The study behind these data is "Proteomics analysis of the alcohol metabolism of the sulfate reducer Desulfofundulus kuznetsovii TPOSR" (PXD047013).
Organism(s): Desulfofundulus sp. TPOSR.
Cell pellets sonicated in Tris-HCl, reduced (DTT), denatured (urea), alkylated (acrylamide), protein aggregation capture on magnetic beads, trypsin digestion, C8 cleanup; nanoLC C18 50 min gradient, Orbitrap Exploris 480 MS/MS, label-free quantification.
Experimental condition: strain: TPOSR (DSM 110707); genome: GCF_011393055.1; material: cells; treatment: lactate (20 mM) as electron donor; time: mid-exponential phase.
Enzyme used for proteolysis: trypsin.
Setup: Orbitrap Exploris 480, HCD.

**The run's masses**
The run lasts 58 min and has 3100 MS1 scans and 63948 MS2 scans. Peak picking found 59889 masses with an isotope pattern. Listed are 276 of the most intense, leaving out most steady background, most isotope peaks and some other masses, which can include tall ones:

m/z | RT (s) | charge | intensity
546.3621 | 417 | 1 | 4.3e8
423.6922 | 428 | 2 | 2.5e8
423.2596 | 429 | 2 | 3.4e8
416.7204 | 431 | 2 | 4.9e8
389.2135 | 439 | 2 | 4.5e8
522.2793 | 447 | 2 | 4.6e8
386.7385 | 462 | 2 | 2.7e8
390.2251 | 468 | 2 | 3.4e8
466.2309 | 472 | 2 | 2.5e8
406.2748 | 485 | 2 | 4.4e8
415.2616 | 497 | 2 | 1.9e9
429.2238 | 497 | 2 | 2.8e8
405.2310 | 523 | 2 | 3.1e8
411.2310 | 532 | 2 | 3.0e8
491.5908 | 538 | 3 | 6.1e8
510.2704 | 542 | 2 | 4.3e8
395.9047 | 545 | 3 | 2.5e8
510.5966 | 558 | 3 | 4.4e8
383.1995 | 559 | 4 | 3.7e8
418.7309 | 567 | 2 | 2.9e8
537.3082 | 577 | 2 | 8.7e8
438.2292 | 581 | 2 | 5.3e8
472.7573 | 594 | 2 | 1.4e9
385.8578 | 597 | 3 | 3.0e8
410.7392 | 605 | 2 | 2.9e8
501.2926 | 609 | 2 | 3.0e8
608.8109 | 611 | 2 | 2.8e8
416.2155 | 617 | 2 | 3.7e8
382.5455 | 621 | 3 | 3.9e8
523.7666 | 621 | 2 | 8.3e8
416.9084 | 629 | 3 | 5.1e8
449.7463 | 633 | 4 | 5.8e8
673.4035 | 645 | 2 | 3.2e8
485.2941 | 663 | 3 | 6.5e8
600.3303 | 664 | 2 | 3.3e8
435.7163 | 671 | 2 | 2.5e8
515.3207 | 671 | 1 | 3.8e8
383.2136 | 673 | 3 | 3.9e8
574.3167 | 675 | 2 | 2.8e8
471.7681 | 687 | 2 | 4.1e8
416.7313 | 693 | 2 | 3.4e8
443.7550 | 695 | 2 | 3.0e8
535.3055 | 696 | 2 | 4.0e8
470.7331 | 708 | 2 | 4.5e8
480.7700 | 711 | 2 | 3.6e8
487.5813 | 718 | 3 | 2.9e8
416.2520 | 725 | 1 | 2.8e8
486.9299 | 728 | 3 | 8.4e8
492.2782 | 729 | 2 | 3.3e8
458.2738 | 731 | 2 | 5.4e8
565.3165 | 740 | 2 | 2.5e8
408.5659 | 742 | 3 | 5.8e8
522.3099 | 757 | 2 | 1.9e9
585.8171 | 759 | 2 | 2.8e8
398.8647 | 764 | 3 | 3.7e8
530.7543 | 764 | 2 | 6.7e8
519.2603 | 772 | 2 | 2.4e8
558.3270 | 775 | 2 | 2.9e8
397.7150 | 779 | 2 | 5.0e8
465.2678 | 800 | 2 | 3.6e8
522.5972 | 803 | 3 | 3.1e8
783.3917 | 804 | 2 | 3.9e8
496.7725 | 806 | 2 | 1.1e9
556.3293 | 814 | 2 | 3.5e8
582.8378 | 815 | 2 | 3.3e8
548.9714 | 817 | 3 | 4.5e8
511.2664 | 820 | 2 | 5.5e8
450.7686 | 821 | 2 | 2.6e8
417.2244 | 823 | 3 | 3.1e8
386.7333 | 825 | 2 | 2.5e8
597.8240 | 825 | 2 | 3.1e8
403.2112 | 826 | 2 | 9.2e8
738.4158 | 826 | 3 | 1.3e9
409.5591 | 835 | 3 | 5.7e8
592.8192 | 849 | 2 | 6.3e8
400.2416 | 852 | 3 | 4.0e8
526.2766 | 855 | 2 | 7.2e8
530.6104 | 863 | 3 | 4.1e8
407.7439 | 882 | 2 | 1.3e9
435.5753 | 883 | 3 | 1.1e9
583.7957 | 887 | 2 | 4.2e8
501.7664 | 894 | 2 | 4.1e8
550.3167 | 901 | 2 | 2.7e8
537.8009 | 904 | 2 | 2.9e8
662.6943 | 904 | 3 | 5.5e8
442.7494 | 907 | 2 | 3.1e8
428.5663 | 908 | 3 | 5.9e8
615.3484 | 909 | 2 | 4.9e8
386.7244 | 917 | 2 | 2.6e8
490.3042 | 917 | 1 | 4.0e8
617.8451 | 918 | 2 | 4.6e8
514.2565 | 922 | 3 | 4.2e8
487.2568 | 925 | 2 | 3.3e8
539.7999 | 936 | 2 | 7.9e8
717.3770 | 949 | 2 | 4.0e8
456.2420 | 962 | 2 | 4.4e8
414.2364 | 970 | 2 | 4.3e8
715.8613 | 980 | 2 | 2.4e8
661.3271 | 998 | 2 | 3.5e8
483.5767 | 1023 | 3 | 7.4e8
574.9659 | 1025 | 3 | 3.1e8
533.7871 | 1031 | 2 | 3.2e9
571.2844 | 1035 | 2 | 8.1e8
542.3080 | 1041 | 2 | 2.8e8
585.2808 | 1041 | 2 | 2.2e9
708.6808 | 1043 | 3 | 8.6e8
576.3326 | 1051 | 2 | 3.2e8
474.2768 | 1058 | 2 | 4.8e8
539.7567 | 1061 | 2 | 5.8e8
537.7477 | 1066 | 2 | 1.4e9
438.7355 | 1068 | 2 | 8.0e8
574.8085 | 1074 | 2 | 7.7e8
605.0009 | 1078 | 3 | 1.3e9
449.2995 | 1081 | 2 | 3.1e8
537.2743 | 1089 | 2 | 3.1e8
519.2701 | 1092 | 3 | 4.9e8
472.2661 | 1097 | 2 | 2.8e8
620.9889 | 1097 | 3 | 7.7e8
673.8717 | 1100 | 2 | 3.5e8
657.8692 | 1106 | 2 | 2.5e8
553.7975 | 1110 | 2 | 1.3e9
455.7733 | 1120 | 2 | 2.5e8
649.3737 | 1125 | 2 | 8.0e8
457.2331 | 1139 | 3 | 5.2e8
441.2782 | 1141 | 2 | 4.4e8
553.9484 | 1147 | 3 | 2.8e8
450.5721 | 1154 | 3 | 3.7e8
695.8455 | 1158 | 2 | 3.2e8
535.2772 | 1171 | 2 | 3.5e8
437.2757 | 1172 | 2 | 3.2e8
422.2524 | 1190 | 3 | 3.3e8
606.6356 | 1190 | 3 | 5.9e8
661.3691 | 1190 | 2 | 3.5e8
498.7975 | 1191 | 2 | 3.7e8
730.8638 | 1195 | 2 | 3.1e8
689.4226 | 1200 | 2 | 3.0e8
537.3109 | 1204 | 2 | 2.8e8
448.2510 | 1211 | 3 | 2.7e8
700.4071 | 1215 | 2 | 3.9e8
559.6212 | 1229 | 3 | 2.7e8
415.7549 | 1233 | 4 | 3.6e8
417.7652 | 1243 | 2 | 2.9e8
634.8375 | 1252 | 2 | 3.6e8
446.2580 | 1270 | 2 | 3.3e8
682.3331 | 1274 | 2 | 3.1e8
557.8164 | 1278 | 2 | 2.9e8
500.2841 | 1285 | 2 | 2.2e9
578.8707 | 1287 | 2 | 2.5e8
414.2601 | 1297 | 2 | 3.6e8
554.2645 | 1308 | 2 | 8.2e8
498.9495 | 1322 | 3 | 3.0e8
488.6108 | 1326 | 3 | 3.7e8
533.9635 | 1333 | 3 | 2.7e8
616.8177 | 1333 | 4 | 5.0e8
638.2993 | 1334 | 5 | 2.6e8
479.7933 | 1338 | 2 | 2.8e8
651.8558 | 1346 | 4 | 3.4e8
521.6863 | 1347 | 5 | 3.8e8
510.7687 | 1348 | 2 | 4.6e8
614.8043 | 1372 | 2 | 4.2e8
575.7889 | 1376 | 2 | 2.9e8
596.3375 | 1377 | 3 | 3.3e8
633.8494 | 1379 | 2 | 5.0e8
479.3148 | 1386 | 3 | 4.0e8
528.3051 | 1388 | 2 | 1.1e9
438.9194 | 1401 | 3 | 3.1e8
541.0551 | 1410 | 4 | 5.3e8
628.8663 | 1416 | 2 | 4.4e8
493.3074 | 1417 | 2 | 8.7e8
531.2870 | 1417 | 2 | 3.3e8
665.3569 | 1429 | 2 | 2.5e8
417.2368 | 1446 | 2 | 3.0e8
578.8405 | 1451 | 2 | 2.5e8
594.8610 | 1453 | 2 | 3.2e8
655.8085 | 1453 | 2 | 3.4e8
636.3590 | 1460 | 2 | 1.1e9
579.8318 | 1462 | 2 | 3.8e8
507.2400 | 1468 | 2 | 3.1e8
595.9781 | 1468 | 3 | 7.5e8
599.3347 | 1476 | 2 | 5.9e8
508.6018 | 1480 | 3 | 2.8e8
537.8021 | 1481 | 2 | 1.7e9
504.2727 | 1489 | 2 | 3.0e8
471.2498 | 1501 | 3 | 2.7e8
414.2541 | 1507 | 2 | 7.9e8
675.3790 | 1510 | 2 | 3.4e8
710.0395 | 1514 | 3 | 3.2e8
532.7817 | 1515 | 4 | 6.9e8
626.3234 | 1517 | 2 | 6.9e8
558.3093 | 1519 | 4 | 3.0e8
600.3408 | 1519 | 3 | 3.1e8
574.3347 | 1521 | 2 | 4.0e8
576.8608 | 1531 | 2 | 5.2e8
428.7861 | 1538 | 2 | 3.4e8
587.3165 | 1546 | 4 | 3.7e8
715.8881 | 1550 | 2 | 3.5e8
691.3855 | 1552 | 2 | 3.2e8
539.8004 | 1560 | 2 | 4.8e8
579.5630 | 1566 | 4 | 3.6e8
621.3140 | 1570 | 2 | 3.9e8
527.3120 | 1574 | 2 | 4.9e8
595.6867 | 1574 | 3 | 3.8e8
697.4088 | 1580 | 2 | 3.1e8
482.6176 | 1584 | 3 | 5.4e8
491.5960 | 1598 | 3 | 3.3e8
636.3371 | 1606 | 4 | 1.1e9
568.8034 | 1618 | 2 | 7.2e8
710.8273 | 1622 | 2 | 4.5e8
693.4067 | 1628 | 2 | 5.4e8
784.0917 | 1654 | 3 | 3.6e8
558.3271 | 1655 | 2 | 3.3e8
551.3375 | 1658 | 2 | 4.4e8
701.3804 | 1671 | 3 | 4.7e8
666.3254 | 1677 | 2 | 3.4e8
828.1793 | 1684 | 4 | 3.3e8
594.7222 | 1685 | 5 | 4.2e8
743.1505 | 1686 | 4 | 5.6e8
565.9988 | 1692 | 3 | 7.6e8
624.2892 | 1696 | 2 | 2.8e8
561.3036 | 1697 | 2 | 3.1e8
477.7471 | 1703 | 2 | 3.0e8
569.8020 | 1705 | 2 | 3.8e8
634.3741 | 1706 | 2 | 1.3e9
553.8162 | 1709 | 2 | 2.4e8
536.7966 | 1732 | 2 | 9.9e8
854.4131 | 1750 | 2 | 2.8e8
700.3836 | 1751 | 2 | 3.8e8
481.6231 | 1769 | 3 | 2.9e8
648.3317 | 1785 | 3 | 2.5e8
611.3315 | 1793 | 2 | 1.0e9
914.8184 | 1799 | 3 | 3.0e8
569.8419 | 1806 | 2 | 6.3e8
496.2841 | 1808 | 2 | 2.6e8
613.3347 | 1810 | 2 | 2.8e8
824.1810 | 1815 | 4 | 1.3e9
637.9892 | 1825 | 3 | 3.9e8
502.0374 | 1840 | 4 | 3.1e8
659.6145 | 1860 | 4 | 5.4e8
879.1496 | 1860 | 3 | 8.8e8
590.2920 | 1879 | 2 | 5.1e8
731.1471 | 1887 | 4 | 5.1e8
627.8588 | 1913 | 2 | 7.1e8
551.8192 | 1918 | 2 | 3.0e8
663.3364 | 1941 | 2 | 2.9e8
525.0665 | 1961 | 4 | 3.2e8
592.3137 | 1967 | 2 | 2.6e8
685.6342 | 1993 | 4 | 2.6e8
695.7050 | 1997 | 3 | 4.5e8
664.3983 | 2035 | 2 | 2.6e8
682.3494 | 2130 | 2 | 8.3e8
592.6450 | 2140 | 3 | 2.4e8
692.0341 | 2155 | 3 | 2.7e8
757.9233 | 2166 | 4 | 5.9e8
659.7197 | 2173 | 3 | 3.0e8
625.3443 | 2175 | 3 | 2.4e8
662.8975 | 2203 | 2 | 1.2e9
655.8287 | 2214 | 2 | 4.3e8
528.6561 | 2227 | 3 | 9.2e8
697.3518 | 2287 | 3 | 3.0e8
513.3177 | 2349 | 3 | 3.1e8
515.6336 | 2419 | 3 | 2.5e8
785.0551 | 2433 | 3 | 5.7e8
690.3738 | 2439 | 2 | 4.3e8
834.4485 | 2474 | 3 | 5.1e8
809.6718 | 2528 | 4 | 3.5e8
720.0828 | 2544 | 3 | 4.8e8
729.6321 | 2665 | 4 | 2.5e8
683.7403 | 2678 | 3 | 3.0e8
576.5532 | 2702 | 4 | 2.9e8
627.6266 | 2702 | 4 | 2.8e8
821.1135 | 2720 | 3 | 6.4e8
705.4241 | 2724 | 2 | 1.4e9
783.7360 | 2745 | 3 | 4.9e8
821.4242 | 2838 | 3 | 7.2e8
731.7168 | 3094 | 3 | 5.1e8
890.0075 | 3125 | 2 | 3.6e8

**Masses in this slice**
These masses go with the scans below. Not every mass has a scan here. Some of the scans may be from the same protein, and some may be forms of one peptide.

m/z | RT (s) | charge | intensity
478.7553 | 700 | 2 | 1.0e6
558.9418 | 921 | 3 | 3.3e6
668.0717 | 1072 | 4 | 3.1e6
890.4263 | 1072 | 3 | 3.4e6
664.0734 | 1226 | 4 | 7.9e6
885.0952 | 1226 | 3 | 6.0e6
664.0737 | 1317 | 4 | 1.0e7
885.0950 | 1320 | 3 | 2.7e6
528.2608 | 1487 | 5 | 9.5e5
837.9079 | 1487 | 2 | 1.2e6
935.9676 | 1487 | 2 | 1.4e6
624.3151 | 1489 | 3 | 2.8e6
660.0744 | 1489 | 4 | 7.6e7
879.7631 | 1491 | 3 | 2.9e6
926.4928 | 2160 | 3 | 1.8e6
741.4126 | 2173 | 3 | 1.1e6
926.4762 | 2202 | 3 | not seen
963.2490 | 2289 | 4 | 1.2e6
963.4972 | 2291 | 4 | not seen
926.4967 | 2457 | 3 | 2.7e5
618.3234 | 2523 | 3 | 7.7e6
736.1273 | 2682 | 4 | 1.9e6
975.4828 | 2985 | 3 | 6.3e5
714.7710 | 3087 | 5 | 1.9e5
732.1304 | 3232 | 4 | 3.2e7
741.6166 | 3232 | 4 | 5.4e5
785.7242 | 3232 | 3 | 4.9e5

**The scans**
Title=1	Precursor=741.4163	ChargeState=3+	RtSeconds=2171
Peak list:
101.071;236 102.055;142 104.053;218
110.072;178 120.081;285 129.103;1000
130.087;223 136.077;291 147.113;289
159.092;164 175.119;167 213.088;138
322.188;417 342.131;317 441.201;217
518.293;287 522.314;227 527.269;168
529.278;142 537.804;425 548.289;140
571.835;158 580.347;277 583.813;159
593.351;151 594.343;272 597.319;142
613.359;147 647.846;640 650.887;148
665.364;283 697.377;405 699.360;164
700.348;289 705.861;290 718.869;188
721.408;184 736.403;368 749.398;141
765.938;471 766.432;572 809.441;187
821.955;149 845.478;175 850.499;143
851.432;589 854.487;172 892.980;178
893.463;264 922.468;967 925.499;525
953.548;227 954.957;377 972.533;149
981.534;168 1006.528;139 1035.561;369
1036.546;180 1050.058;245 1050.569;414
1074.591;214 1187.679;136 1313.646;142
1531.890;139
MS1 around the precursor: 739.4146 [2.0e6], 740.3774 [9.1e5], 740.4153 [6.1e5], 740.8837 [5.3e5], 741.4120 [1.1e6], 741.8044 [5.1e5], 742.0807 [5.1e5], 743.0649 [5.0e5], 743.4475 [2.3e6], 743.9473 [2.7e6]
Match: KLKLYGAGQDLLADAFSGNIK, probable, 90%
Matched peaks:
y1-H2O	129.103
y9	922.468
y8	851.432
b10^2+	537.804
y10	1035.561
y7	736.403
Y immonium	136.077
y1	147.113
y5	518.293
F immonium	120.081
y6	665.364
b11^2+	594.343
Q immonium	101.071
y1-NH3	130.087
b10	1074.591
b12^2+	650.887
b11	1187.679

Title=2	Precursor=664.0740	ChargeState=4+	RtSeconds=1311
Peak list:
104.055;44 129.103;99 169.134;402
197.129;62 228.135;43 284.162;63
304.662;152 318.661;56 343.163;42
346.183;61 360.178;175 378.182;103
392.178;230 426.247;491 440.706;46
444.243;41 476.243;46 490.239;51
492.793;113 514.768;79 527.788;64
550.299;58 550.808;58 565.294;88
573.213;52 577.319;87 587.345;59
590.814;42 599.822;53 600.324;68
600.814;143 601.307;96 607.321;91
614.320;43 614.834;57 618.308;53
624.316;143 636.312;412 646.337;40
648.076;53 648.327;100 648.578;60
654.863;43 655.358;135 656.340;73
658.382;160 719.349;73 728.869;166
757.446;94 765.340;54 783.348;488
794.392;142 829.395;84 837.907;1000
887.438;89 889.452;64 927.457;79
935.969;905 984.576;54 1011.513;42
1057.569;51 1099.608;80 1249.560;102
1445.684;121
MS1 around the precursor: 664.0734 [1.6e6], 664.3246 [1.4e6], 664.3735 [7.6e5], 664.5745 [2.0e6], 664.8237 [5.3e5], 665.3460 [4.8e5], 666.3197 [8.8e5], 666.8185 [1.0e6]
Match: GSHSGPLM(ox)PVSMQQATPSRFDGPPR, probable, 90%
Matched peaks:
y15^2+	837.907
y17^2+	935.969
y4	426.247
b8	783.348
b7	636.312
int PV-CO	169.134
b8^2+	392.178
y13^2+	728.869
y11^2+	600.814
y17^3+	624.316
y14^2+	794.392
prec-CH4SO^4+ M+1	648.327
y16^2+	887.438
y10^2+	565.294
y15-NH3^2+	829.395
y9^2+	514.768
y17-NH3^2+	927.457
b8-CH4SO	719.349
int PVS	284.162
int PV	197.129
prec-CH4SO^4+ M+2	648.578
b7^2+	318.661
b8-H2O	765.340
b7-H2O	618.308
prec-CH4SO^4+	648.076
b10^2+	490.239
b9^2+	440.706
M immonium	104.055
y9-NH3	1011.513

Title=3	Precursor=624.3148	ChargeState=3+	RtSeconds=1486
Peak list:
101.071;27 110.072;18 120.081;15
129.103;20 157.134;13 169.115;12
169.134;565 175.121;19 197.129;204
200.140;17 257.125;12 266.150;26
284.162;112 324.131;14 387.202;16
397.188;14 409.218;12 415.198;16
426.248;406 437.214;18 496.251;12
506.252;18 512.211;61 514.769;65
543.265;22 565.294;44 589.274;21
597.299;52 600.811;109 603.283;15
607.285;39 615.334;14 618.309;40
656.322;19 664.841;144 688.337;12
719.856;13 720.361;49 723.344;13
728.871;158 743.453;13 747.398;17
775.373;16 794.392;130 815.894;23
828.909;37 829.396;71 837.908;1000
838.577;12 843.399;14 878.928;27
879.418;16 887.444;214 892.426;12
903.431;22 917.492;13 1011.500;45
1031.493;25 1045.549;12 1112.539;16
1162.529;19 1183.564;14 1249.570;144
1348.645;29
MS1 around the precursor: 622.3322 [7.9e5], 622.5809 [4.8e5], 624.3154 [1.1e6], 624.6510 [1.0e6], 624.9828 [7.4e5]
Against scan 2, the neutral mass is about 782.34 Da lighter. The peaks in common include scan 2's y4, y9^2+, y10^2+, y11^2+, y13^2+, y14^2+, y15^2+ and y16^2+.
Match: PVSMQQATPSRFDGPPR, secure, 99%
Matched peaks:
y15^2+	837.908
a2	169.134
y4	426.248
y16^2+	887.444
b2	197.129
y13^2+	728.871
y12^2+	664.841
y14^2+	794.392
b3	284.162
y11^2+	600.811
y15-NH3^2+	829.396
y9^2+	514.769
y13-NH3^2+	720.361
y9-NH3	1011.500
y10^2+	565.294
prec-H2O^3+	618.309
y15-H2O^2+	828.909
y16-NH3^2+	878.928
Q immonium	101.071
b3-H2O	266.150
b5	543.265
y12-NH3^2+	656.322
y1	175.121
y9-NH3^2+	506.252
b4	415.198
F immonium	120.081
b4-H2O	397.188
b8	843.399
b13^2+	723.344
y4-NH3	409.218
int QQ	257.125
y6	688.337

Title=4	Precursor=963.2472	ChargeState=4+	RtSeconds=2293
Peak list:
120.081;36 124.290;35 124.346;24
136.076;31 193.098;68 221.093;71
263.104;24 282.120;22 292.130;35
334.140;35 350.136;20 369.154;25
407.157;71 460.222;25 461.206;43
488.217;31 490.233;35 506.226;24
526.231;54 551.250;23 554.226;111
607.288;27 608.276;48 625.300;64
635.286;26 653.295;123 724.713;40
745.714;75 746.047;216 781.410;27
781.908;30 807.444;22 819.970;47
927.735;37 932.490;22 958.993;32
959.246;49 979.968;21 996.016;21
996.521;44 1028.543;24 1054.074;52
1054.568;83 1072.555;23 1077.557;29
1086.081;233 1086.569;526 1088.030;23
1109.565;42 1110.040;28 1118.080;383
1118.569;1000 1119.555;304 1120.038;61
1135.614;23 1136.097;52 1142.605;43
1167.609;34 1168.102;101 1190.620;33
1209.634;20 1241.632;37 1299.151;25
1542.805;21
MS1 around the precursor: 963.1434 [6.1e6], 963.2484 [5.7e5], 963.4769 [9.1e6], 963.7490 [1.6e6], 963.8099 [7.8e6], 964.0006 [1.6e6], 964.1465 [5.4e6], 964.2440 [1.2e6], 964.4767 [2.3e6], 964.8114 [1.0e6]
Match: GSHSGPLMPVSMQQATPSRFDGPPRVVALGFQLAEGK, outside chance, 30%
Matched peaks:
prec-NH3^4+ M+1	959.246
y16^2+	819.970
F immonium	120.081
prec-NH3^4+	958.993
b4	369.154
y29^3+	1028.543
b3	282.120
Probable co-eluting peptide: GYADFVPM(ox)GASTIPLRGSEDIM(ox)WTIK, 3+, precursor 963.14. Ions: b2 221.093, b3 292.130, b4 407.157, b5 554.226, b6 653.295, y6 807.444

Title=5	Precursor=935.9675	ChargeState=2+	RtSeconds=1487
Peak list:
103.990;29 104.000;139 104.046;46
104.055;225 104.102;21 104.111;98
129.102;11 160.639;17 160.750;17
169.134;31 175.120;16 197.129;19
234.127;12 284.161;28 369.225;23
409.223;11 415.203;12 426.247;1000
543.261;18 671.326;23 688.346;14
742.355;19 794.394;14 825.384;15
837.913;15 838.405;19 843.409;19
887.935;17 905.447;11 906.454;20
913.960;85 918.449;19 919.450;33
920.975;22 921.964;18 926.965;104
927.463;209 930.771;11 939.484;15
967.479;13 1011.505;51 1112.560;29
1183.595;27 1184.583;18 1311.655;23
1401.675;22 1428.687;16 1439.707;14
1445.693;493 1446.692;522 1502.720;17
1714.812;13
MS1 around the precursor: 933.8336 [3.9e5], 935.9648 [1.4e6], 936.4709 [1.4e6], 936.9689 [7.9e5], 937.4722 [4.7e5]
The same neutral mass as scan 3, in a different charge state and at about the same time. The peaks in common include that scan's b4, b5, b8, y1, y4, y6, y14^2+ and y15^2+.
Match: PVSMQQATPSRFDGPPR, secure, 99%
Matched peaks:
y4	426.247
b13 M+1	1446.692
b13	1445.693
M immonium	104.055
prec-NH3^2+	927.463
prec-H2O^2+	926.965
y9-NH3	1011.505
a2	169.134
y10-NH3	1112.560
b3	284.161
b11	1183.595
y3	369.225
y12-NH3	1311.655
b6	671.326
b8	843.409
b2	197.129
b7	742.355
b5	543.261
b14	1502.720
y1	175.120
b13-NH3	1428.687
y15^2+	837.913
b8-H2O	825.384
y6	688.346
y13-NH3	1439.707
y14^2+	794.394
b4	415.203
y4-NH3	409.223

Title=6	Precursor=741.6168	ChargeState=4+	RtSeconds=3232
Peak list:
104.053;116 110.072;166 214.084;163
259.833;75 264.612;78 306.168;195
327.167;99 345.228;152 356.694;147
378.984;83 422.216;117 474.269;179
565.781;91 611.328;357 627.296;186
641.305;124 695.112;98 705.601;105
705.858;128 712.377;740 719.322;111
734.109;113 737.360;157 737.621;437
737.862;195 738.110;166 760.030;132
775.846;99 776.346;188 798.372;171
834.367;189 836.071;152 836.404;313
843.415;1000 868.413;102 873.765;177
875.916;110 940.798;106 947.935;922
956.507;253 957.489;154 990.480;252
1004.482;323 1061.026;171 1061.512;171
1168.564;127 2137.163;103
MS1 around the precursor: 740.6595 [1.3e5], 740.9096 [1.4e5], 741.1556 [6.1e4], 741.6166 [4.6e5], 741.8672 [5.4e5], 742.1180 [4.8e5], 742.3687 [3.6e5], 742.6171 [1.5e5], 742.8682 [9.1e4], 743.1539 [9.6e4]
Match: GSSLLIDSYVAHVGDDINLIMTHELGR and a potassium ion in place of a proton (+37.956 Da), position not fixed by the fragments, uncertain, 40%
Matched peaks:
y7	843.415
b18^2+	947.935
y6	712.377
y5	611.328
b19^2+	1004.482
y22^3+ M+1	836.404
y8	956.507
y5^2+	306.168
b16^2+	834.367
y4	474.269
y23^3+	873.765
y21^3+	798.372
b20^2+	1061.026
H immonium	110.072
b3-H2O	214.084
prec-NH3^4+	737.360
y3	345.228
y22^3+	836.071
y6^2+	356.694
y25^4+ M+1	705.858
b22-NH3^2+	1168.564
b12^2+	641.305
y7^2+	422.216
M immonium	104.053
y25^4+	705.601
b4-H2O	327.167

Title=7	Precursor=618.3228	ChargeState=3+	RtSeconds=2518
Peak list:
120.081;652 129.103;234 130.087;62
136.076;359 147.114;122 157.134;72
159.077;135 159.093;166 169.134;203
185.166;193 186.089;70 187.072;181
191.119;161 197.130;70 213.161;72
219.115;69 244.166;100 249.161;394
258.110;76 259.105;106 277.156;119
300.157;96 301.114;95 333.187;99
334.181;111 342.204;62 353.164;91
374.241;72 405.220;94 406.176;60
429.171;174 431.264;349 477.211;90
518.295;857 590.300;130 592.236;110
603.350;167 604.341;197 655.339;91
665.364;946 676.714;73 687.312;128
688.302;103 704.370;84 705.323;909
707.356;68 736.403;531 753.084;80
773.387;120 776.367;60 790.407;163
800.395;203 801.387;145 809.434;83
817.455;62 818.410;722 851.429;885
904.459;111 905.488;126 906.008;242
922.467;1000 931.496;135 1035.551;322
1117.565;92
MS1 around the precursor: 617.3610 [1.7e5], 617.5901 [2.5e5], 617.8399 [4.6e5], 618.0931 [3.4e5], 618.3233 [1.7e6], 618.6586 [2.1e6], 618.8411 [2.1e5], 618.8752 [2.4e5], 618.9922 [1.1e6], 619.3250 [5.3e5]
Compared with scan 1, the neutral mass is about 369.28 Da lighter. Recurring here: scan 1's y1, y5, y6, y7, y8, y9 and y10. Shifted by that mass: that scan's b10 to 705.323 (b7 here), b11 to 818.410 (b8 here).
Match: LYGAGQDLLADAFSGNIK, secure, 99%
Matched peaks:
y9	922.467
y6	665.364
b7	705.323
y8	851.429
y5	518.295
b8	818.410
F immonium	120.081
y7	736.403
a2	249.161
Y immonium	136.076
y4	431.264
y10	1035.551
y1-H2O	129.103
b8-H2O	800.395
int AD	187.072
int AF-CO	191.119
b8-NH3	801.387
int AD-CO	159.077
b9	931.496
b6	590.300
b7-H2O	687.312
y1	147.114
b2	277.156
b3	334.181
y9-H2O	904.459
int SGN	259.105
b7-NH3	688.302
y6^2+	333.187
int LAD	300.157
int GQD	301.114
b4	405.220
b11	1117.565
int ADA	258.110
y3	374.241
int GQ	186.089
int AF	219.115
y1-NH3	130.087
int DLL	342.204
int FSGN	406.176

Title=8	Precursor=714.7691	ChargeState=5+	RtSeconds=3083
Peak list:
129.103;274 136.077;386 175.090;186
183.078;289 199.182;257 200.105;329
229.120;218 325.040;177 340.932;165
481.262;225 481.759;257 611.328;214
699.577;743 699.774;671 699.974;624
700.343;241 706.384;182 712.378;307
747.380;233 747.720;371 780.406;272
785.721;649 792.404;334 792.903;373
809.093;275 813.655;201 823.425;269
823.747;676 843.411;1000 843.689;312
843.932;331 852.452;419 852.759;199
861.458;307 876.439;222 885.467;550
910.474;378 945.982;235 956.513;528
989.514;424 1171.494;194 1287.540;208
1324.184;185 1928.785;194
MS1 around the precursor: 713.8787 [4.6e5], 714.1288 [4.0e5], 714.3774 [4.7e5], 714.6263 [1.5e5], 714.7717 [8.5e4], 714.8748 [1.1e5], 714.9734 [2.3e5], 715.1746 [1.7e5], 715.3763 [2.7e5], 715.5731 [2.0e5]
Match: AQGM(ox)LKGSSLLIDSYVAHVGDDINLIMTHELGR, probable, 90%
Matched peaks:
y7	843.411
y21^3+	785.721
y8	956.513
b10	989.514
Y immonium	136.077
y16^2+	910.474
y14^2+ M+1	792.903
y20^3+ M+1	747.720
y14^2+	792.404
b2	200.105
y6	712.378
b2-NH3	183.078
y22^3+	823.425
y17^2+	945.982
y20^3+	747.380
b9	876.439
y4-NH3^2+	229.120
y5	611.328
y12^2+	706.384

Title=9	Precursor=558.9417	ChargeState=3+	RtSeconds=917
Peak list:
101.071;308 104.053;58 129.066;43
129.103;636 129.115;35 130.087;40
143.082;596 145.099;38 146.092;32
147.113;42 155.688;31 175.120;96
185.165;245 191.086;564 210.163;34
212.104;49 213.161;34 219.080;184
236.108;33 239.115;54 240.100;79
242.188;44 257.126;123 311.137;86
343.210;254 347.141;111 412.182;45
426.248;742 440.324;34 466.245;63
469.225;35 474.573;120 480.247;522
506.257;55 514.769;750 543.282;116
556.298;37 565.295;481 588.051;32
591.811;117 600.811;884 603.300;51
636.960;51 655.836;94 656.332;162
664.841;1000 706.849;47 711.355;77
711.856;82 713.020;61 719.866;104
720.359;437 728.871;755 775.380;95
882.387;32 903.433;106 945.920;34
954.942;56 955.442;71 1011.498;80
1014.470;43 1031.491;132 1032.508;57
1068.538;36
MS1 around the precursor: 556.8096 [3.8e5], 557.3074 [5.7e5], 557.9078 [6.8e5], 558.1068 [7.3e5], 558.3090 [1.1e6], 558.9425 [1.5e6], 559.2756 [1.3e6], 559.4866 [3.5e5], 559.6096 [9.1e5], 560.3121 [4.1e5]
Relative to scan 5, the neutral mass is about 196.12 Da lighter. Recurring here: scan 5's y1 and y4. Shifted by that mass: scan 5's b4 to 219.080 (b2 here), b5 to 347.141 (b3 here).
Match: SMQQATPSRFDGPPR, secure, 99%
Matched peaks:
y12^2+	664.841
y11^2+	600.811
y13^2+	728.871
y9^2+	514.769
y4	426.248
a2	191.086
y10^2+	565.295
y13-NH3^2+	720.359
Q immonium	101.071
b2	219.080
y12-NH3^2+	656.332
int QQ	257.126
y11-H2O^2+	591.811
b3	347.141
y13-H2O^2+	719.866
y1	175.120
y12-H2O^2+	655.836
y9-NH3	1011.498
y8^2+	466.245
M immonium	104.053
y9-NH3^2+	506.257
R immonium	129.115

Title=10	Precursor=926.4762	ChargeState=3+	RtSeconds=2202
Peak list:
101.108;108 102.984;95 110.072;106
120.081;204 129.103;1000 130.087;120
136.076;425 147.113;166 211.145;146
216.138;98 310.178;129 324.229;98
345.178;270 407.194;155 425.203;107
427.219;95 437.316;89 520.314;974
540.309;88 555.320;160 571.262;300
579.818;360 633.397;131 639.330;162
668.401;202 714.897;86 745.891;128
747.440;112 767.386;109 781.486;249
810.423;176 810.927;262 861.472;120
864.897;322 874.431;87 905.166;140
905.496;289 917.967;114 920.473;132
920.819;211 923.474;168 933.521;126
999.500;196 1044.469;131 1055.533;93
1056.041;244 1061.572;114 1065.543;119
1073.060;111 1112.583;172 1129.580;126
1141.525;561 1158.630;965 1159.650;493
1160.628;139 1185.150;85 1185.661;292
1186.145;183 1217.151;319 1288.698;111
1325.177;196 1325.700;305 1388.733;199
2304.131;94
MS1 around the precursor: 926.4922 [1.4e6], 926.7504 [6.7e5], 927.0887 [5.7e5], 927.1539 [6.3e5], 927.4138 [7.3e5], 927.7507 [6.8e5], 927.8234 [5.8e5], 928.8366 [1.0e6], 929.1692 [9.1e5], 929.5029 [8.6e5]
Match: KSEPVVVFM(ox)ADK(ac)TEPGAWNLPLYK, probable, 90%
Matched peaks:
y1-H2O	129.103
y4	520.314
y10	1158.630
Y immonium	136.076
y10^2+	579.818
y21^2+	1217.151
b3	345.178
prec-NH3^3+	920.819
F immonium	120.081
y12	1388.733
y23^2+	1325.177
y1	147.113
int PGAWNL	639.330
int LP	211.145
prec-H2O^3+	920.473
y5	633.397
y2	310.178
b13^2+	745.891
y7	933.521
b20^2+	1129.580
y1-NH3	130.087
y9	1061.572
y6	747.440
a1	101.108
b4-NH3	425.203
b2	216.138
int LPL	324.229

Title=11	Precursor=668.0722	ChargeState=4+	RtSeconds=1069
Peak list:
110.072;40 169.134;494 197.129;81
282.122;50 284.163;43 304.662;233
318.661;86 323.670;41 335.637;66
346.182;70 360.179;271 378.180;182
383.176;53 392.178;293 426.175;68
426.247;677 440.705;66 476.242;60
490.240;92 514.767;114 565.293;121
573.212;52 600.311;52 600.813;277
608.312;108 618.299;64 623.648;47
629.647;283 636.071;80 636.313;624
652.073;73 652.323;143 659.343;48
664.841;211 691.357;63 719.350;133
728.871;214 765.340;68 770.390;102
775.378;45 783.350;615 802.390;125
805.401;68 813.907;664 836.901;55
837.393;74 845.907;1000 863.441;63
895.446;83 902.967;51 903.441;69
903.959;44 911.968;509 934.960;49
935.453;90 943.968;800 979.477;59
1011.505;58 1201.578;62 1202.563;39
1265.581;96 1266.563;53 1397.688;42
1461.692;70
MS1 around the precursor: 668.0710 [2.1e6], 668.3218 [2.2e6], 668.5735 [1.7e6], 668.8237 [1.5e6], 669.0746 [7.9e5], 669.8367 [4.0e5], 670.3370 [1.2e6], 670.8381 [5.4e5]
Against scan 2, this peptide measures about 15.99 Da heavier. Recurring here: that scan's b8^2+, b9^2+, b10^2+, y4, y9^2+, y10^2+, y11^2+ and y13^2+. Shifted by that mass, divided by the ion's charge: scan 2's y14^2+ to 802.390, y15^2+ to 845.907, y16^2+ to 895.446, y17^2+ to 943.968, y17^3+ to 629.647.
Match: GSHSGPLM(ox)PVSM(ox)QQATPSRFDGPPR, secure, 99%
Matched peaks:
y15^2+	845.907
y17^2+	943.968
y4	426.247
y15-CH4SO^2+	813.907
b7	636.313
b8	783.350
y17-CH4SO^2+	911.968
int PV-CO	169.134
b8^2+	392.178
y17^3+	629.647
y11^2+	600.813
y13^2+	728.871
y12^2+	664.841
prec-CH4SO^4+ M+1	652.323
b8-CH4SO	719.350
y14^2+	802.390
y10^2+	565.293
y9^2+	514.767
y14-CH4SO^2+	770.390
b10^2+	490.240
y17-NH3^2+	935.453
b7^2+	318.661
y16^2+	895.446
int PV	197.129
y15-NH3^2+	837.393
prec-CH4SO^4+	652.073
b5	426.175
b8-H2O	765.340
b9^2+	440.705
b7-H2O	618.299
y16-CH4SO^2+	863.441
b10	979.477
y9-NH3	1011.505
y15-H2O^2+	836.901
b8-H2O^2+	383.176
b3	282.122
y17-H2O^2+	934.960
int PVS	284.163
H immonium	110.072

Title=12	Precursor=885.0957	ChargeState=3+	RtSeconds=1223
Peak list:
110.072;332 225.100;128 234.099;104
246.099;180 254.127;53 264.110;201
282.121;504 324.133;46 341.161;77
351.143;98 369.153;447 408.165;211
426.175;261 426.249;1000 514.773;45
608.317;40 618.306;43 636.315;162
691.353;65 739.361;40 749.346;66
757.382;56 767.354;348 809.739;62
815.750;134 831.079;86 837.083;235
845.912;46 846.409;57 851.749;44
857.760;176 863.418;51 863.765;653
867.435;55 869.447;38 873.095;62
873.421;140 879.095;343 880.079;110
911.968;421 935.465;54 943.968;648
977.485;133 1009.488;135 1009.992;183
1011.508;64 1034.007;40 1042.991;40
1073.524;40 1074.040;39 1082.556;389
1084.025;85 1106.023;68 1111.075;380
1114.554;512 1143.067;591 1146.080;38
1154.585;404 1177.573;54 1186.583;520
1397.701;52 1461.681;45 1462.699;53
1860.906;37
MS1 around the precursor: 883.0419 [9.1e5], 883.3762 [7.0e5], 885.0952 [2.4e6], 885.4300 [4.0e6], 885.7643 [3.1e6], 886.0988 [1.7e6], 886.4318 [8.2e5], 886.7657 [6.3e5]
The same neutral mass as scan 2, at another charge. A modification may sit on another residue here, which would move the fragments between the two sites. Shared peaks include scan 2's b7, y4 and y9^2+.
Match: GSHSGPLMPVSM(ox)QQATPSRFDGPPR, probable, 90%
Matched peaks:
y4	426.249
prec-CH4SO^3+	863.765
y17^2+	943.968
y21^2+	1143.067
y22^2+	1186.583
y20^2+	1114.554
b3	282.121
b4	369.153
y17-CH4SO^2+	911.968
y22-CH4SO^2+	1154.585
y20-CH4SO^2+	1082.556
y21-CH4SO^2+	1111.075
b8	767.354
prec-H2O^3+	879.095
H immonium	110.072
b5	426.175
y23^3+	837.083
b5-H2O	408.165
b3-H2O	264.110
y18^2+ M+1	1009.992
b7	636.315
y18^2+	1009.488
y18-CH4SO^2+	977.485
int SH	225.100
b4-H2O	351.143
a4	341.161
b8-H2O	749.346
y9-NH3	1011.508
y15^2+ M+1	846.409
y22-H2O^2+	1177.573
a3	254.127
y15^2+	845.912
y9^2+	514.773
b7-H2O	618.306
a8	739.361
a7	608.317

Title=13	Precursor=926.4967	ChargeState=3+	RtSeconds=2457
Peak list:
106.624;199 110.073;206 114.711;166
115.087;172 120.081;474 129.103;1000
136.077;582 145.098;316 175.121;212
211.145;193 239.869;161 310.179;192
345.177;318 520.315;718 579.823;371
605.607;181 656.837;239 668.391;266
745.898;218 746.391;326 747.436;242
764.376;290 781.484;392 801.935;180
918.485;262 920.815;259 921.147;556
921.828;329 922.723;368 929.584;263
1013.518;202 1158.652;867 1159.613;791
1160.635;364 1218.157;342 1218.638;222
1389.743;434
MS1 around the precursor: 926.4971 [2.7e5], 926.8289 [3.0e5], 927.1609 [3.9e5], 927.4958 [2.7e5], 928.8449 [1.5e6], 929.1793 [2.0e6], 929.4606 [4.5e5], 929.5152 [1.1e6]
Match: KSEPIIIFM(ox)ADKTEPGAWNLPLYK, probable, 90%
Matched peaks:
y1-H2O	129.103
y10	1158.652
y20-H2O^2+	1159.613
y4	520.315
Y immonium	136.077
prec-NH3^3+ M+1	921.147
F immonium	120.081
b12	1389.743
b7	781.484
y10^2+	579.823
b3	345.177
b6	668.391
prec-NH3^3+	920.815
y6	747.436
b13^2+	745.898
int PI	211.145
y2	310.179

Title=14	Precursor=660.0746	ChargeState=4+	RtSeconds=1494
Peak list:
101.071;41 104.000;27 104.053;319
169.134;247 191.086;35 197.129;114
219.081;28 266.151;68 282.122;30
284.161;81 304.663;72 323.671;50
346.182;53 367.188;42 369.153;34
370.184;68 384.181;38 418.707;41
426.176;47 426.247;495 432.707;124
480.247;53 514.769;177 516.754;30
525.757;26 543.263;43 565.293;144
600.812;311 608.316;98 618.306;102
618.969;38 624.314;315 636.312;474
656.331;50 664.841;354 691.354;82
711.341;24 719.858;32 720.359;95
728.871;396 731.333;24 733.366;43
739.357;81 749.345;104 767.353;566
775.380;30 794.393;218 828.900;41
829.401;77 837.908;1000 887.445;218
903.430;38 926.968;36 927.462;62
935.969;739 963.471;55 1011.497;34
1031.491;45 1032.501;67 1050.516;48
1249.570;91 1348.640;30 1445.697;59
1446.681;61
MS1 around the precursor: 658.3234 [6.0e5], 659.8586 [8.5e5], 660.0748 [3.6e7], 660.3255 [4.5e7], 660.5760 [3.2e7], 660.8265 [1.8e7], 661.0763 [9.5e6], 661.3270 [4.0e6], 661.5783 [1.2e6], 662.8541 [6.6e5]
Against scan 12, the neutral mass is about 16.00 Da lighter. Recurring here: scan 12's b3, b4, b5, b7, b8, y4 and y9^2+. Shifted by that mass, divided by the ion's charge: scan 12's y15^2+ to 837.908, y17^2+ to 935.969.
Match: GSHSGPLMPVSMQQATPSRFDGPPR, secure, 99%
Matched peaks:
y15^2+	837.908
y17^2+	935.969
b8	767.353
y4	426.247
b7	636.312
y13^2+	728.871
y12^2+	664.841
M immonium	104.053
y17^3+	624.314
y11^2+	600.812
int PV-CO	169.134
y16^2+	887.445
y14^2+	794.393
y9^2+	514.769
y10^2+	565.293
b9^2+	432.707
int PV	197.129
b8-H2O	749.345
b7-H2O	618.306
a7	608.316
y13-NH3^2+	720.359
a8	739.357
int PVS	284.161
y15-NH3^2+	829.401
int PVS-H2O	266.151
b11-H2O	1032.501
y17-NH3^2+	927.462
b10	963.471
y12-NH3^2+	656.331
b11	1050.516
b5	426.176
int PVSMQ	543.263
y15-H2O^2+	828.900
Q immonium	101.071
b8^2+	384.181
y17-H2O^2+	926.968
int SM-CO	191.086
y9-NH3	1011.497
b4	369.153
y13-H2O^2+	719.858
b11-H2O^2+	516.754
b3	282.122
int SM	219.081
b11^2+	525.757

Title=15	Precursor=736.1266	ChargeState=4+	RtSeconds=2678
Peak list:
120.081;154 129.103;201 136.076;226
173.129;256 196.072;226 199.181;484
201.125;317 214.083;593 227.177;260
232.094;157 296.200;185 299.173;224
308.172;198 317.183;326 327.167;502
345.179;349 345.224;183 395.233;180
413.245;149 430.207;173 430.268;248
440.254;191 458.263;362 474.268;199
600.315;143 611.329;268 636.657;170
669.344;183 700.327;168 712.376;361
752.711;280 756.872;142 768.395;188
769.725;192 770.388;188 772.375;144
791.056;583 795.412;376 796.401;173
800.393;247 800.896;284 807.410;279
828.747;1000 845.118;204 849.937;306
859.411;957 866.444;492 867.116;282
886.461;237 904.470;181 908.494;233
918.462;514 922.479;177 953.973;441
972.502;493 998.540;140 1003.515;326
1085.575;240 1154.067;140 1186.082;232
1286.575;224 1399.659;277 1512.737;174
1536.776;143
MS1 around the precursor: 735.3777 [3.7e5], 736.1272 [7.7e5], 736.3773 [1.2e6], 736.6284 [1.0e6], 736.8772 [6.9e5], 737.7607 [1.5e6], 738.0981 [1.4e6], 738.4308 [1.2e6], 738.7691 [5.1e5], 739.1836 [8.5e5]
Match: GSSLLIDSYVAHVGDDINLIM(ox)THELGR, secure, 99%
Matched peaks:
y22^3+	828.747
y7	859.411
b3-H2O	214.083
y21^3+	791.056
y16^2+	918.462
b4-H2O	327.167
y8	972.502
y23^3+	866.444
int LL-CO	199.181
y17^2+	953.973
y7-CH4SO	795.412
b5	458.263
y6	712.376
b4	345.179
a4	317.183
y18^2+	1003.515
int SL	201.125
y15^2+	849.937
y14^2+ M+1	800.896
y20^3+	752.711
y5	611.329
int LL	227.177
int SL-CO	173.129
a5	430.268
y14^2+	800.393
y9	1085.575
y16-CH4SO^2+	886.461
y8-CH4SO	908.494
y21^2+	1186.082
Y immonium	136.076
y4	474.268
int VAH	308.172
b5-H2O	440.254
y14-CH4SO^2+	768.395
y3	345.224
y18^3+	669.344
y7^2+	430.207
b3	232.094
y10^2+	600.315

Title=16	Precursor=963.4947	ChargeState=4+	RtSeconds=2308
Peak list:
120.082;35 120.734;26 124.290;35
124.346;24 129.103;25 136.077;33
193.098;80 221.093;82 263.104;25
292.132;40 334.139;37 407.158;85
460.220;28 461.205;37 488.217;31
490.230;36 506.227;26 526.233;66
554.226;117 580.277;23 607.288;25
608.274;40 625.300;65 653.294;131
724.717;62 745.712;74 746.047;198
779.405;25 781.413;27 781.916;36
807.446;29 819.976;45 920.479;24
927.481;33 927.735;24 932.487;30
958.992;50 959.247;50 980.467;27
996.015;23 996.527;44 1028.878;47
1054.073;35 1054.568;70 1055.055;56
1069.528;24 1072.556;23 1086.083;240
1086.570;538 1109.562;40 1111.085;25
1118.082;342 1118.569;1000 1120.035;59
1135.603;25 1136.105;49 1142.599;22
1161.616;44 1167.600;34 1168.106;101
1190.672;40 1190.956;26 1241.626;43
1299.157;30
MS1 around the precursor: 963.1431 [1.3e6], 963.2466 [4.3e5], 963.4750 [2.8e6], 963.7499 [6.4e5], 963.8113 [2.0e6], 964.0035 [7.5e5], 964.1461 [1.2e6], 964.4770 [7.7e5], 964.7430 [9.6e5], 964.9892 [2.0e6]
Match: GSHSGPLMPVSMQQ(deam)ATPSRFDGPPRVVALGFQLAEGK, outside chance, 15% or GSHSGPLMPVSMQQATPSRFDGPPRVVALGFQLAEGK isolated at M+1, outside chance, 15% or GSHSGPLMPVSMQ(deam)QATPSRFDGPPRVVALGFQLAEGK, outside chance, 15%
Matched peaks for the first candidate:
prec-NH3^4+	959.247
prec-H2O^4+	958.992
y29^3+	1028.878
y16^2+	819.976
y28^3+	996.527
y33^3+	1161.616
F immonium	120.082
y35^4+	927.481
y1-H2O	129.103
b31^3+	1069.528
y35^4+ M+1	927.735
y30^3+	1072.556
y32^3+	1142.599

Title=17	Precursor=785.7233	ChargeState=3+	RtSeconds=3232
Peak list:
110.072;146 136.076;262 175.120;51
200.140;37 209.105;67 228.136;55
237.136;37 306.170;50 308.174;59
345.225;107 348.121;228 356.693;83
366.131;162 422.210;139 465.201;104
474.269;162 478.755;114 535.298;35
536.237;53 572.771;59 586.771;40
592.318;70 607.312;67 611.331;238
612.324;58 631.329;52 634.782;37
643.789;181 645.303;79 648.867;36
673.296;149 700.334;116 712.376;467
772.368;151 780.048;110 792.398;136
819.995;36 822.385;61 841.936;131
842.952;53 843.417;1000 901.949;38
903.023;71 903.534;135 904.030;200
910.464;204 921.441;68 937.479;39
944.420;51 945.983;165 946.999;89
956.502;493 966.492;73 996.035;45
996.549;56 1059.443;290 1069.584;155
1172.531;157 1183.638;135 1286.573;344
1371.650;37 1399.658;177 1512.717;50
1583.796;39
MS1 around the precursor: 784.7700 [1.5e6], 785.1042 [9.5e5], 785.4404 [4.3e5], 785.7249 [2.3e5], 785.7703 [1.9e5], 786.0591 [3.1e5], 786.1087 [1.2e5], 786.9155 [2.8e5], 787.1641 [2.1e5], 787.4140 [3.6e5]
Against scan 15, the neutral mass is about 586.33 Da lighter. The peaks in common include scan 15's y3, y4, y5 and y6.
Match: DSYVAHVGDDINLIMTHELGR, secure, 99%
Matched peaks:
y7	843.417
y8	956.502
y6	712.376
b12	1286.573
b10	1059.443
Y immonium	136.076
y5	611.331
b3-H2O	348.121
y16^2+	910.464
b12^2+	643.789
b13	1399.658
y17^2+	945.983
b3	366.131
y4	474.269
b11	1172.531
y9	1069.584
b7	772.368
b6	673.296
H immonium	110.072
y7^2+	422.210
y14^2+	792.398
y10	1183.638
y15^2+	841.936
b13^2+	700.334
y8^2+	478.755
prec-NH3^3+	780.048
y3	345.225
b4	465.201
y6^2+	356.693
a6	645.303
y10^2+	592.318
int AH	209.105
b15^2+	822.385
int VAH	308.174
int IN	228.136
b5	536.237
b9	944.420
y1	175.120
y5^2+	306.170
b11^2+	586.771
y14	1583.796
y17-NH3^2+	937.479
y16-NH3^2+	901.949
int IN-CO	200.140
b12-H2O^2+	634.782
int HV	237.136
y11^2+	648.867
y9^2+	535.298

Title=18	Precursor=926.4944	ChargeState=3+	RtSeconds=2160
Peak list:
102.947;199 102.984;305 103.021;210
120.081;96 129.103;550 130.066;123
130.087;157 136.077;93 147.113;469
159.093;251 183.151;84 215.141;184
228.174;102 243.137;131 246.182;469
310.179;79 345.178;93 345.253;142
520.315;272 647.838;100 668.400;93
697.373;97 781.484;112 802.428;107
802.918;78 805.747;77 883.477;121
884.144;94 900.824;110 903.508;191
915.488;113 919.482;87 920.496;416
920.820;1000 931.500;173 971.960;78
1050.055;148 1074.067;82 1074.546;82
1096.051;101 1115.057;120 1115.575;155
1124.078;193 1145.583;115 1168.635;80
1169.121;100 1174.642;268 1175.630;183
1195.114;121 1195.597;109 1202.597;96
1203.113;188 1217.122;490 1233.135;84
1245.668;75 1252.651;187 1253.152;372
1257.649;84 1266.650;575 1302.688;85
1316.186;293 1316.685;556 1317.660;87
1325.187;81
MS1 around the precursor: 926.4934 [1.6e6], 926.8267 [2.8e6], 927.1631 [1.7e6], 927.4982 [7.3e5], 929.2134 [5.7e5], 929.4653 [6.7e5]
Match: KSEPIIIFMADKTEP(ox)GAWNLPLYK, outside chance, 20% or KSEPIIIFMADKTEPGAW(ox)NLPLYK, outside chance, 15%
Matched peaks for the first candidate:
prec-NH3^3+	920.820
y23-NH3^2+	1316.685
y1-H2O	129.103
y1	147.113
prec-H2O^3+	920.496
b23^2+	1316.186
y4	520.315
y10	1174.642
W immonium	159.093
y1-NH3	130.087
b7	781.484
b14^2+	802.428
F immonium	120.081
b3	345.178
Y immonium	136.077
b6	668.400
y23^2+	1325.187
y20^2+	1168.635
y2	310.179
b11	1245.668

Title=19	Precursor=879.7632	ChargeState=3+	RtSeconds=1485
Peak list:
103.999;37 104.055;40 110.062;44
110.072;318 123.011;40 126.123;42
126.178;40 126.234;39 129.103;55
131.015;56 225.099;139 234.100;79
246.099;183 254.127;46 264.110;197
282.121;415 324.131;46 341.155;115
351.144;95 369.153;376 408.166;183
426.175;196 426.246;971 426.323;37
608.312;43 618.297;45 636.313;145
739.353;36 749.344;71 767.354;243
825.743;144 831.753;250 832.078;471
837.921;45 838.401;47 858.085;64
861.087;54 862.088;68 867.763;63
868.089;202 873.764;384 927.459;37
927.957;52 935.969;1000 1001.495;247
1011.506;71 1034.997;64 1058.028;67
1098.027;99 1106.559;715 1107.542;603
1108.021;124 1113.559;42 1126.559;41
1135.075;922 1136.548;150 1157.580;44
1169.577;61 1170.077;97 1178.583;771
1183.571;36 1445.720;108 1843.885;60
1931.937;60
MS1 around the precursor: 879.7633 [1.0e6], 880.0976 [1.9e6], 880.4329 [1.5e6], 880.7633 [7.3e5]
Same neutral mass as scan 14, at another charge and at about the same time. The peaks in common include scan 14's b3, b4, b5, b7, b8, y4 and y17^2+.
Match: GSHSGPLMPVSMQQATPSRFDGPPR, probable, 90%
Matched peaks:
y17^2+	935.969
y4	426.246
y21^2+	1135.075
y22^2+	1178.583
y20^2+	1106.559
b3	282.121
prec-H2O^3+	873.764
b4	369.153
H immonium	110.072
y18^2+	1001.495
b8	767.354
b3-H2O	264.110
b5	426.175
b5-H2O	408.166
b7	636.313
int SH	225.099
y22-NH3^2+	1170.077
b4-H2O	351.144
y9-NH3	1011.506
b8-H2O	749.344
y19^2+	1058.028
y22-H2O^2+	1169.577
b19-H2O	1931.937
y17-NH3^2+ M+1	927.957
a3	254.127
b7-H2O	618.297
y21-NH3^2+	1126.559
M immonium	104.055
y17-NH3^2+	927.459
b23^2+	1183.571

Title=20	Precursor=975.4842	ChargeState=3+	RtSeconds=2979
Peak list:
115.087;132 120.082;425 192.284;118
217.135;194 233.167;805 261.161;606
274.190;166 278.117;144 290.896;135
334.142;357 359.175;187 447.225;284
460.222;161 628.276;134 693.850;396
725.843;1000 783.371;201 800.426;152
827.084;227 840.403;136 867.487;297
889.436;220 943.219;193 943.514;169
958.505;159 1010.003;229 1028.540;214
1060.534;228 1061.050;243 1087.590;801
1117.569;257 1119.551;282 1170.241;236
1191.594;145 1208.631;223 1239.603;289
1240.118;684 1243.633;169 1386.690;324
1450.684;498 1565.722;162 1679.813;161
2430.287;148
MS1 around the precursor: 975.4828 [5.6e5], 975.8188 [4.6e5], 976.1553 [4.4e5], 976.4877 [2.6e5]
Match: IFADPFNTAGLVIDPSM(ox)HDGFIFEVR, favoured, 65% or IFADPFNTAGLVIDPSM(ox)HDGFLFEVR, outside chance, 25%
Matched peaks for the first candidate:
y12^2+	725.843
a2	233.167
b2	261.161
y12	1450.684
F immonium	120.082
y12-CH4SO^2+	693.850
int FAD	334.142
y12-CH4SO	1386.690
y7	867.487
y22^2+	1239.603
b4	447.225
y9	1119.551
y20^2+	1117.569
y18^2+	1010.003
y19^2+	1060.534
y15^2+	889.436
y19-CH4SO^2+	1028.540
y13^2+	783.371
int PFN	359.175
y2	274.190
y13	1565.722
int PFNT	460.222

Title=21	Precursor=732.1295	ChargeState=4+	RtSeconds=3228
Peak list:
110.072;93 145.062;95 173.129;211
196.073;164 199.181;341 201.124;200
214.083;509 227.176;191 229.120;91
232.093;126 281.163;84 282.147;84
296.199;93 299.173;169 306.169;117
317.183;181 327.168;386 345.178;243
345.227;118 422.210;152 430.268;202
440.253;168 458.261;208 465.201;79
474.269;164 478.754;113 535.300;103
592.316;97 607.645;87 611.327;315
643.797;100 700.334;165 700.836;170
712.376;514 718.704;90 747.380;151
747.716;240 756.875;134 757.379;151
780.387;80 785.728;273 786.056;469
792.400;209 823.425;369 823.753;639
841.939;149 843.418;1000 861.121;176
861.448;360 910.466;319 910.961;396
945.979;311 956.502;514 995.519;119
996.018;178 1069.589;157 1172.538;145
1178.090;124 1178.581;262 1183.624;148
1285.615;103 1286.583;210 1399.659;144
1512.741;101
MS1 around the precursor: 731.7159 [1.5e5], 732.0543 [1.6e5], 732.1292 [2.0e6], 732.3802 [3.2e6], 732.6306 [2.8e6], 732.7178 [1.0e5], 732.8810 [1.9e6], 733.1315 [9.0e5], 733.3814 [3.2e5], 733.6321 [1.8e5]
Against scan 15, this peptide measures about 15.99 Da lighter. The peaks in common include scan 15's b3, b4, b5, y3, y4, y5 and y6. Shifted by that mass, divided by the ion's charge: scan 15's y7 to 843.418, y7^2+ to 422.210, y8 to 956.502, y9 to 1069.589, y10^2+ to 592.316.
Match: GSSLLIDSYVAHVGDDINLIMTHELGR, secure, 99%
Matched peaks:
y7	843.418
y22^3+ M+1	823.753
y6	712.376
y8	956.502
b3-H2O	214.083
y21^3+ M+1	786.056
y16^2+ M+1	910.961
b4-H2O	327.168
y22^3+	823.425
int LL-CO	199.181
y16^2+	910.466
y5	611.327
y17^2+	945.979
y21^3+	785.728
y21^2+ M+1	1178.581
b4	345.178
y20^3+ M+1	747.716
int SL-CO	173.129
y14^2+	792.400
b5	458.261
a5	430.268
int SL	201.124
int LL	227.176
a4	317.183
y18^2+ M+1	996.018
y23^3+	861.121
b5-H2O	440.253
y4	474.269
y9	1069.589
y7^2+	422.210
y20^3+	747.380
y15^2+	841.939
y10	1183.624
b3	232.093
y21^2+	1178.090
y18^2+	995.519
y3	345.227
y5^2+	306.169
y8^2+	478.754
y9^2+	535.300
y10^2+	592.316
b2	145.062
H immonium	110.072
int ID	229.120
int DSYV	465.201

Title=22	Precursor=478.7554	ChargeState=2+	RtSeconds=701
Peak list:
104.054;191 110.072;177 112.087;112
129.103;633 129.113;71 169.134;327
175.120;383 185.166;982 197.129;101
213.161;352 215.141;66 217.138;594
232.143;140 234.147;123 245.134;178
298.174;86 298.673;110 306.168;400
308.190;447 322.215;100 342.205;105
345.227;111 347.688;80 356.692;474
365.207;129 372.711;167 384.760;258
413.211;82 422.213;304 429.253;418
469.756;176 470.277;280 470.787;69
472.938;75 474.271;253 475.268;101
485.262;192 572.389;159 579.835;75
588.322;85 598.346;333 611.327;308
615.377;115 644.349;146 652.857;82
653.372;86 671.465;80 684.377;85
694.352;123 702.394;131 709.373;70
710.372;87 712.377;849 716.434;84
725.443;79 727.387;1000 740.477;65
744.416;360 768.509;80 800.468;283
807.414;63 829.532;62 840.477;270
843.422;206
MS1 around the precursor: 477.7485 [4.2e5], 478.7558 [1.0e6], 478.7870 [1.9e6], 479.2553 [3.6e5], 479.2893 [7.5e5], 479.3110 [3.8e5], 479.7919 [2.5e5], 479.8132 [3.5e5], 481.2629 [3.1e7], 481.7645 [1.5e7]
Against scan 17, this peptide measures about 1398.65 Da lighter. Shared peaks include that scan's y3, y4, y5, y5^2+, y6, y6^2+, y7 and y7^2+.
Match: IMTHELGR, secure, 99%
Matched peaks:
y6	712.377
a2	217.138
y6^2+	356.692
y5^2+	306.168
y1	175.120
y5	611.327
y7^2+	422.213
y4	474.271
y7	843.422
M immonium	104.054
b2	245.134
H immonium	110.072
prec-H2O^2+	469.756
y2	232.143
R-NH3 immonium	112.087
y3	345.227
y7-H2O^2+	413.211
y6-H2O^2+	347.688
R immonium	129.113

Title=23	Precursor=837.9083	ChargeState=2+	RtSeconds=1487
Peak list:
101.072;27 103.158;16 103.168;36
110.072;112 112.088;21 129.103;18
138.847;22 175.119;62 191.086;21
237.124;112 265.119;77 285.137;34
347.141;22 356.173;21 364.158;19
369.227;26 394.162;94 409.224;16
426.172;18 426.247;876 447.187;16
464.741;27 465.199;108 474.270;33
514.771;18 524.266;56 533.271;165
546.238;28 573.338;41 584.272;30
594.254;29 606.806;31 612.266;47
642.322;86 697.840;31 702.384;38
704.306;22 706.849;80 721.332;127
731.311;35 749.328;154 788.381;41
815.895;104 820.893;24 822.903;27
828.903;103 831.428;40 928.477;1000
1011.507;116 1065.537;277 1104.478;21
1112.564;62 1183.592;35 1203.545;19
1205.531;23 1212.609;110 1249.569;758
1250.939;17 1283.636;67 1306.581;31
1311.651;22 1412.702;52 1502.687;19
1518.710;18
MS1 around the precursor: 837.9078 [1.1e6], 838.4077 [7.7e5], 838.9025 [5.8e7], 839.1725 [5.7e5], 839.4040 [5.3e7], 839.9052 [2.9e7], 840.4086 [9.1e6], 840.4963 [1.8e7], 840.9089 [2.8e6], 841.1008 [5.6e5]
The same neutral mass as scan 9, in a different charge state, but 10 min later. The peaks in common include scan 9's b3, y1, y4 and y9^2+.
Match: SMQQATPSRFDGPPR, probable, 90%
Matched peaks:
y4	426.247
b11	1249.569
y9-NH3	1011.507
prec-H2O^2+	828.903
y10-NH3	1112.564
y1	175.119
y11-NH3	1183.592
b12	1306.581
b5	546.238
Q immonium	101.072
y3	369.227
b3	347.141
y12-NH3	1311.651
R-NH3 immonium	112.088
a2	191.086
y9^2+	514.771
y4-NH3	409.224

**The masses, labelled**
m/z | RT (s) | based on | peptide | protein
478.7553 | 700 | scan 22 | IMTHELGR | fbp
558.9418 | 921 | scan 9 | SMQQATPSRFDGPPR | fbp
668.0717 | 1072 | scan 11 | GSHSGPLM(ox)PVSM(ox)QQATPSRFDGPPR | fbp
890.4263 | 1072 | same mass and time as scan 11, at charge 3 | GSHSGPLM(ox)PVSM(ox)QQATPSRFDGPPR | fbp
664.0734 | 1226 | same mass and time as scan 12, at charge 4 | GSHSGPLMPVSM(ox)QQATPSRFDGPPR | fbp
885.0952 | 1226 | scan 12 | GSHSGPLMPVSM(ox)QQATPSRFDGPPR | fbp
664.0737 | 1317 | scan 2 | GSHSGPLM(ox)PVSMQQATPSRFDGPPR | fbp
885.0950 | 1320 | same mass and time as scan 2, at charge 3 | GSHSGPLM(ox)PVSMQQATPSRFDGPPR | fbp
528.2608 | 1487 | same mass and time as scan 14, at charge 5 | GSHSGPLMPVSMQQATPSRFDGPPR | fbp
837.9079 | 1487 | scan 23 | SMQQATPSRFDGPPR | fbp
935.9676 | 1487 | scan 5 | PVSMQQATPSRFDGPPR | fbp
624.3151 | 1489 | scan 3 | PVSMQQATPSRFDGPPR | fbp
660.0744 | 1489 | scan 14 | GSHSGPLMPVSMQQATPSRFDGPPR | fbp
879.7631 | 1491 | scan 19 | GSHSGPLMPVSMQQATPSRFDGPPR | fbp
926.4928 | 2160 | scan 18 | KSEPIIIFMADKTEP(ox)GAWNLPLYK (only a guess) | fbp, if the peptide is right
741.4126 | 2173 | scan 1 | KLKLYGAGQDLLADAFSGNIK | fbp
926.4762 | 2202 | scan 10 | KSEPVVVFM(ox)ADK(ac)TEPGAWNLPLYK | a variant or close relative of fbp
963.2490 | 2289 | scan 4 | GSHSGPLMPVSMQQATPSRFDGPPRVVALGFQLAEGK (only a guess) | fbp, if the peptide is right
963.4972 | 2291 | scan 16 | GSHSGPLMPVSMQQ(deam)ATPSRFDGPPRVVALGFQLAEGK (only a guess) | fbp, if the peptide is right
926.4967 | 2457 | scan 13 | KSEPIIIFM(ox)ADKTEPGAWNLPLYK | fbp
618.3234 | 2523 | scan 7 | LYGAGQDLLADAFSGNIK | fbp
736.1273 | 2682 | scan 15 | GSSLLIDSYVAHVGDDINLIM(ox)THELGR | fbp
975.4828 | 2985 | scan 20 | IFADPFNTAGLVIDPSM(ox)HDGFIFEVR (I or L uncertain) | fbp
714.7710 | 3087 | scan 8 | AQGM(ox)LKGSSLLIDSYVAHVGDDINLIMTHELGR | fbp
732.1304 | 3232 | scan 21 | GSSLLIDSYVAHVGDDINLIMTHELGR | fbp
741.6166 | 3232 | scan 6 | GSSLLIDSYVAHVGDDINLIMTHELGR with a potassium ion in place of a proton (+37.956 Da); the site is not settled (only a guess) | fbp, if the peptide is right
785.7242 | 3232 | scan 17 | DSYVAHVGDDINLIMTHELGR | fbp

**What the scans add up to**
- Scans 1, 2, 3, 5, 7, 8, 9, 10, 11, 12, 13, 14, 15, 17, 19, 20, 21, 22 and 23: 12 peptides of Fructose-1,6-bisphosphate aldolase/phosphatase (fbp, A0A1M6EZI1, Desulfofundulus thermosubterraneus) or of its close relatives. Scans 4, 6, 16 and 18 may belong here too.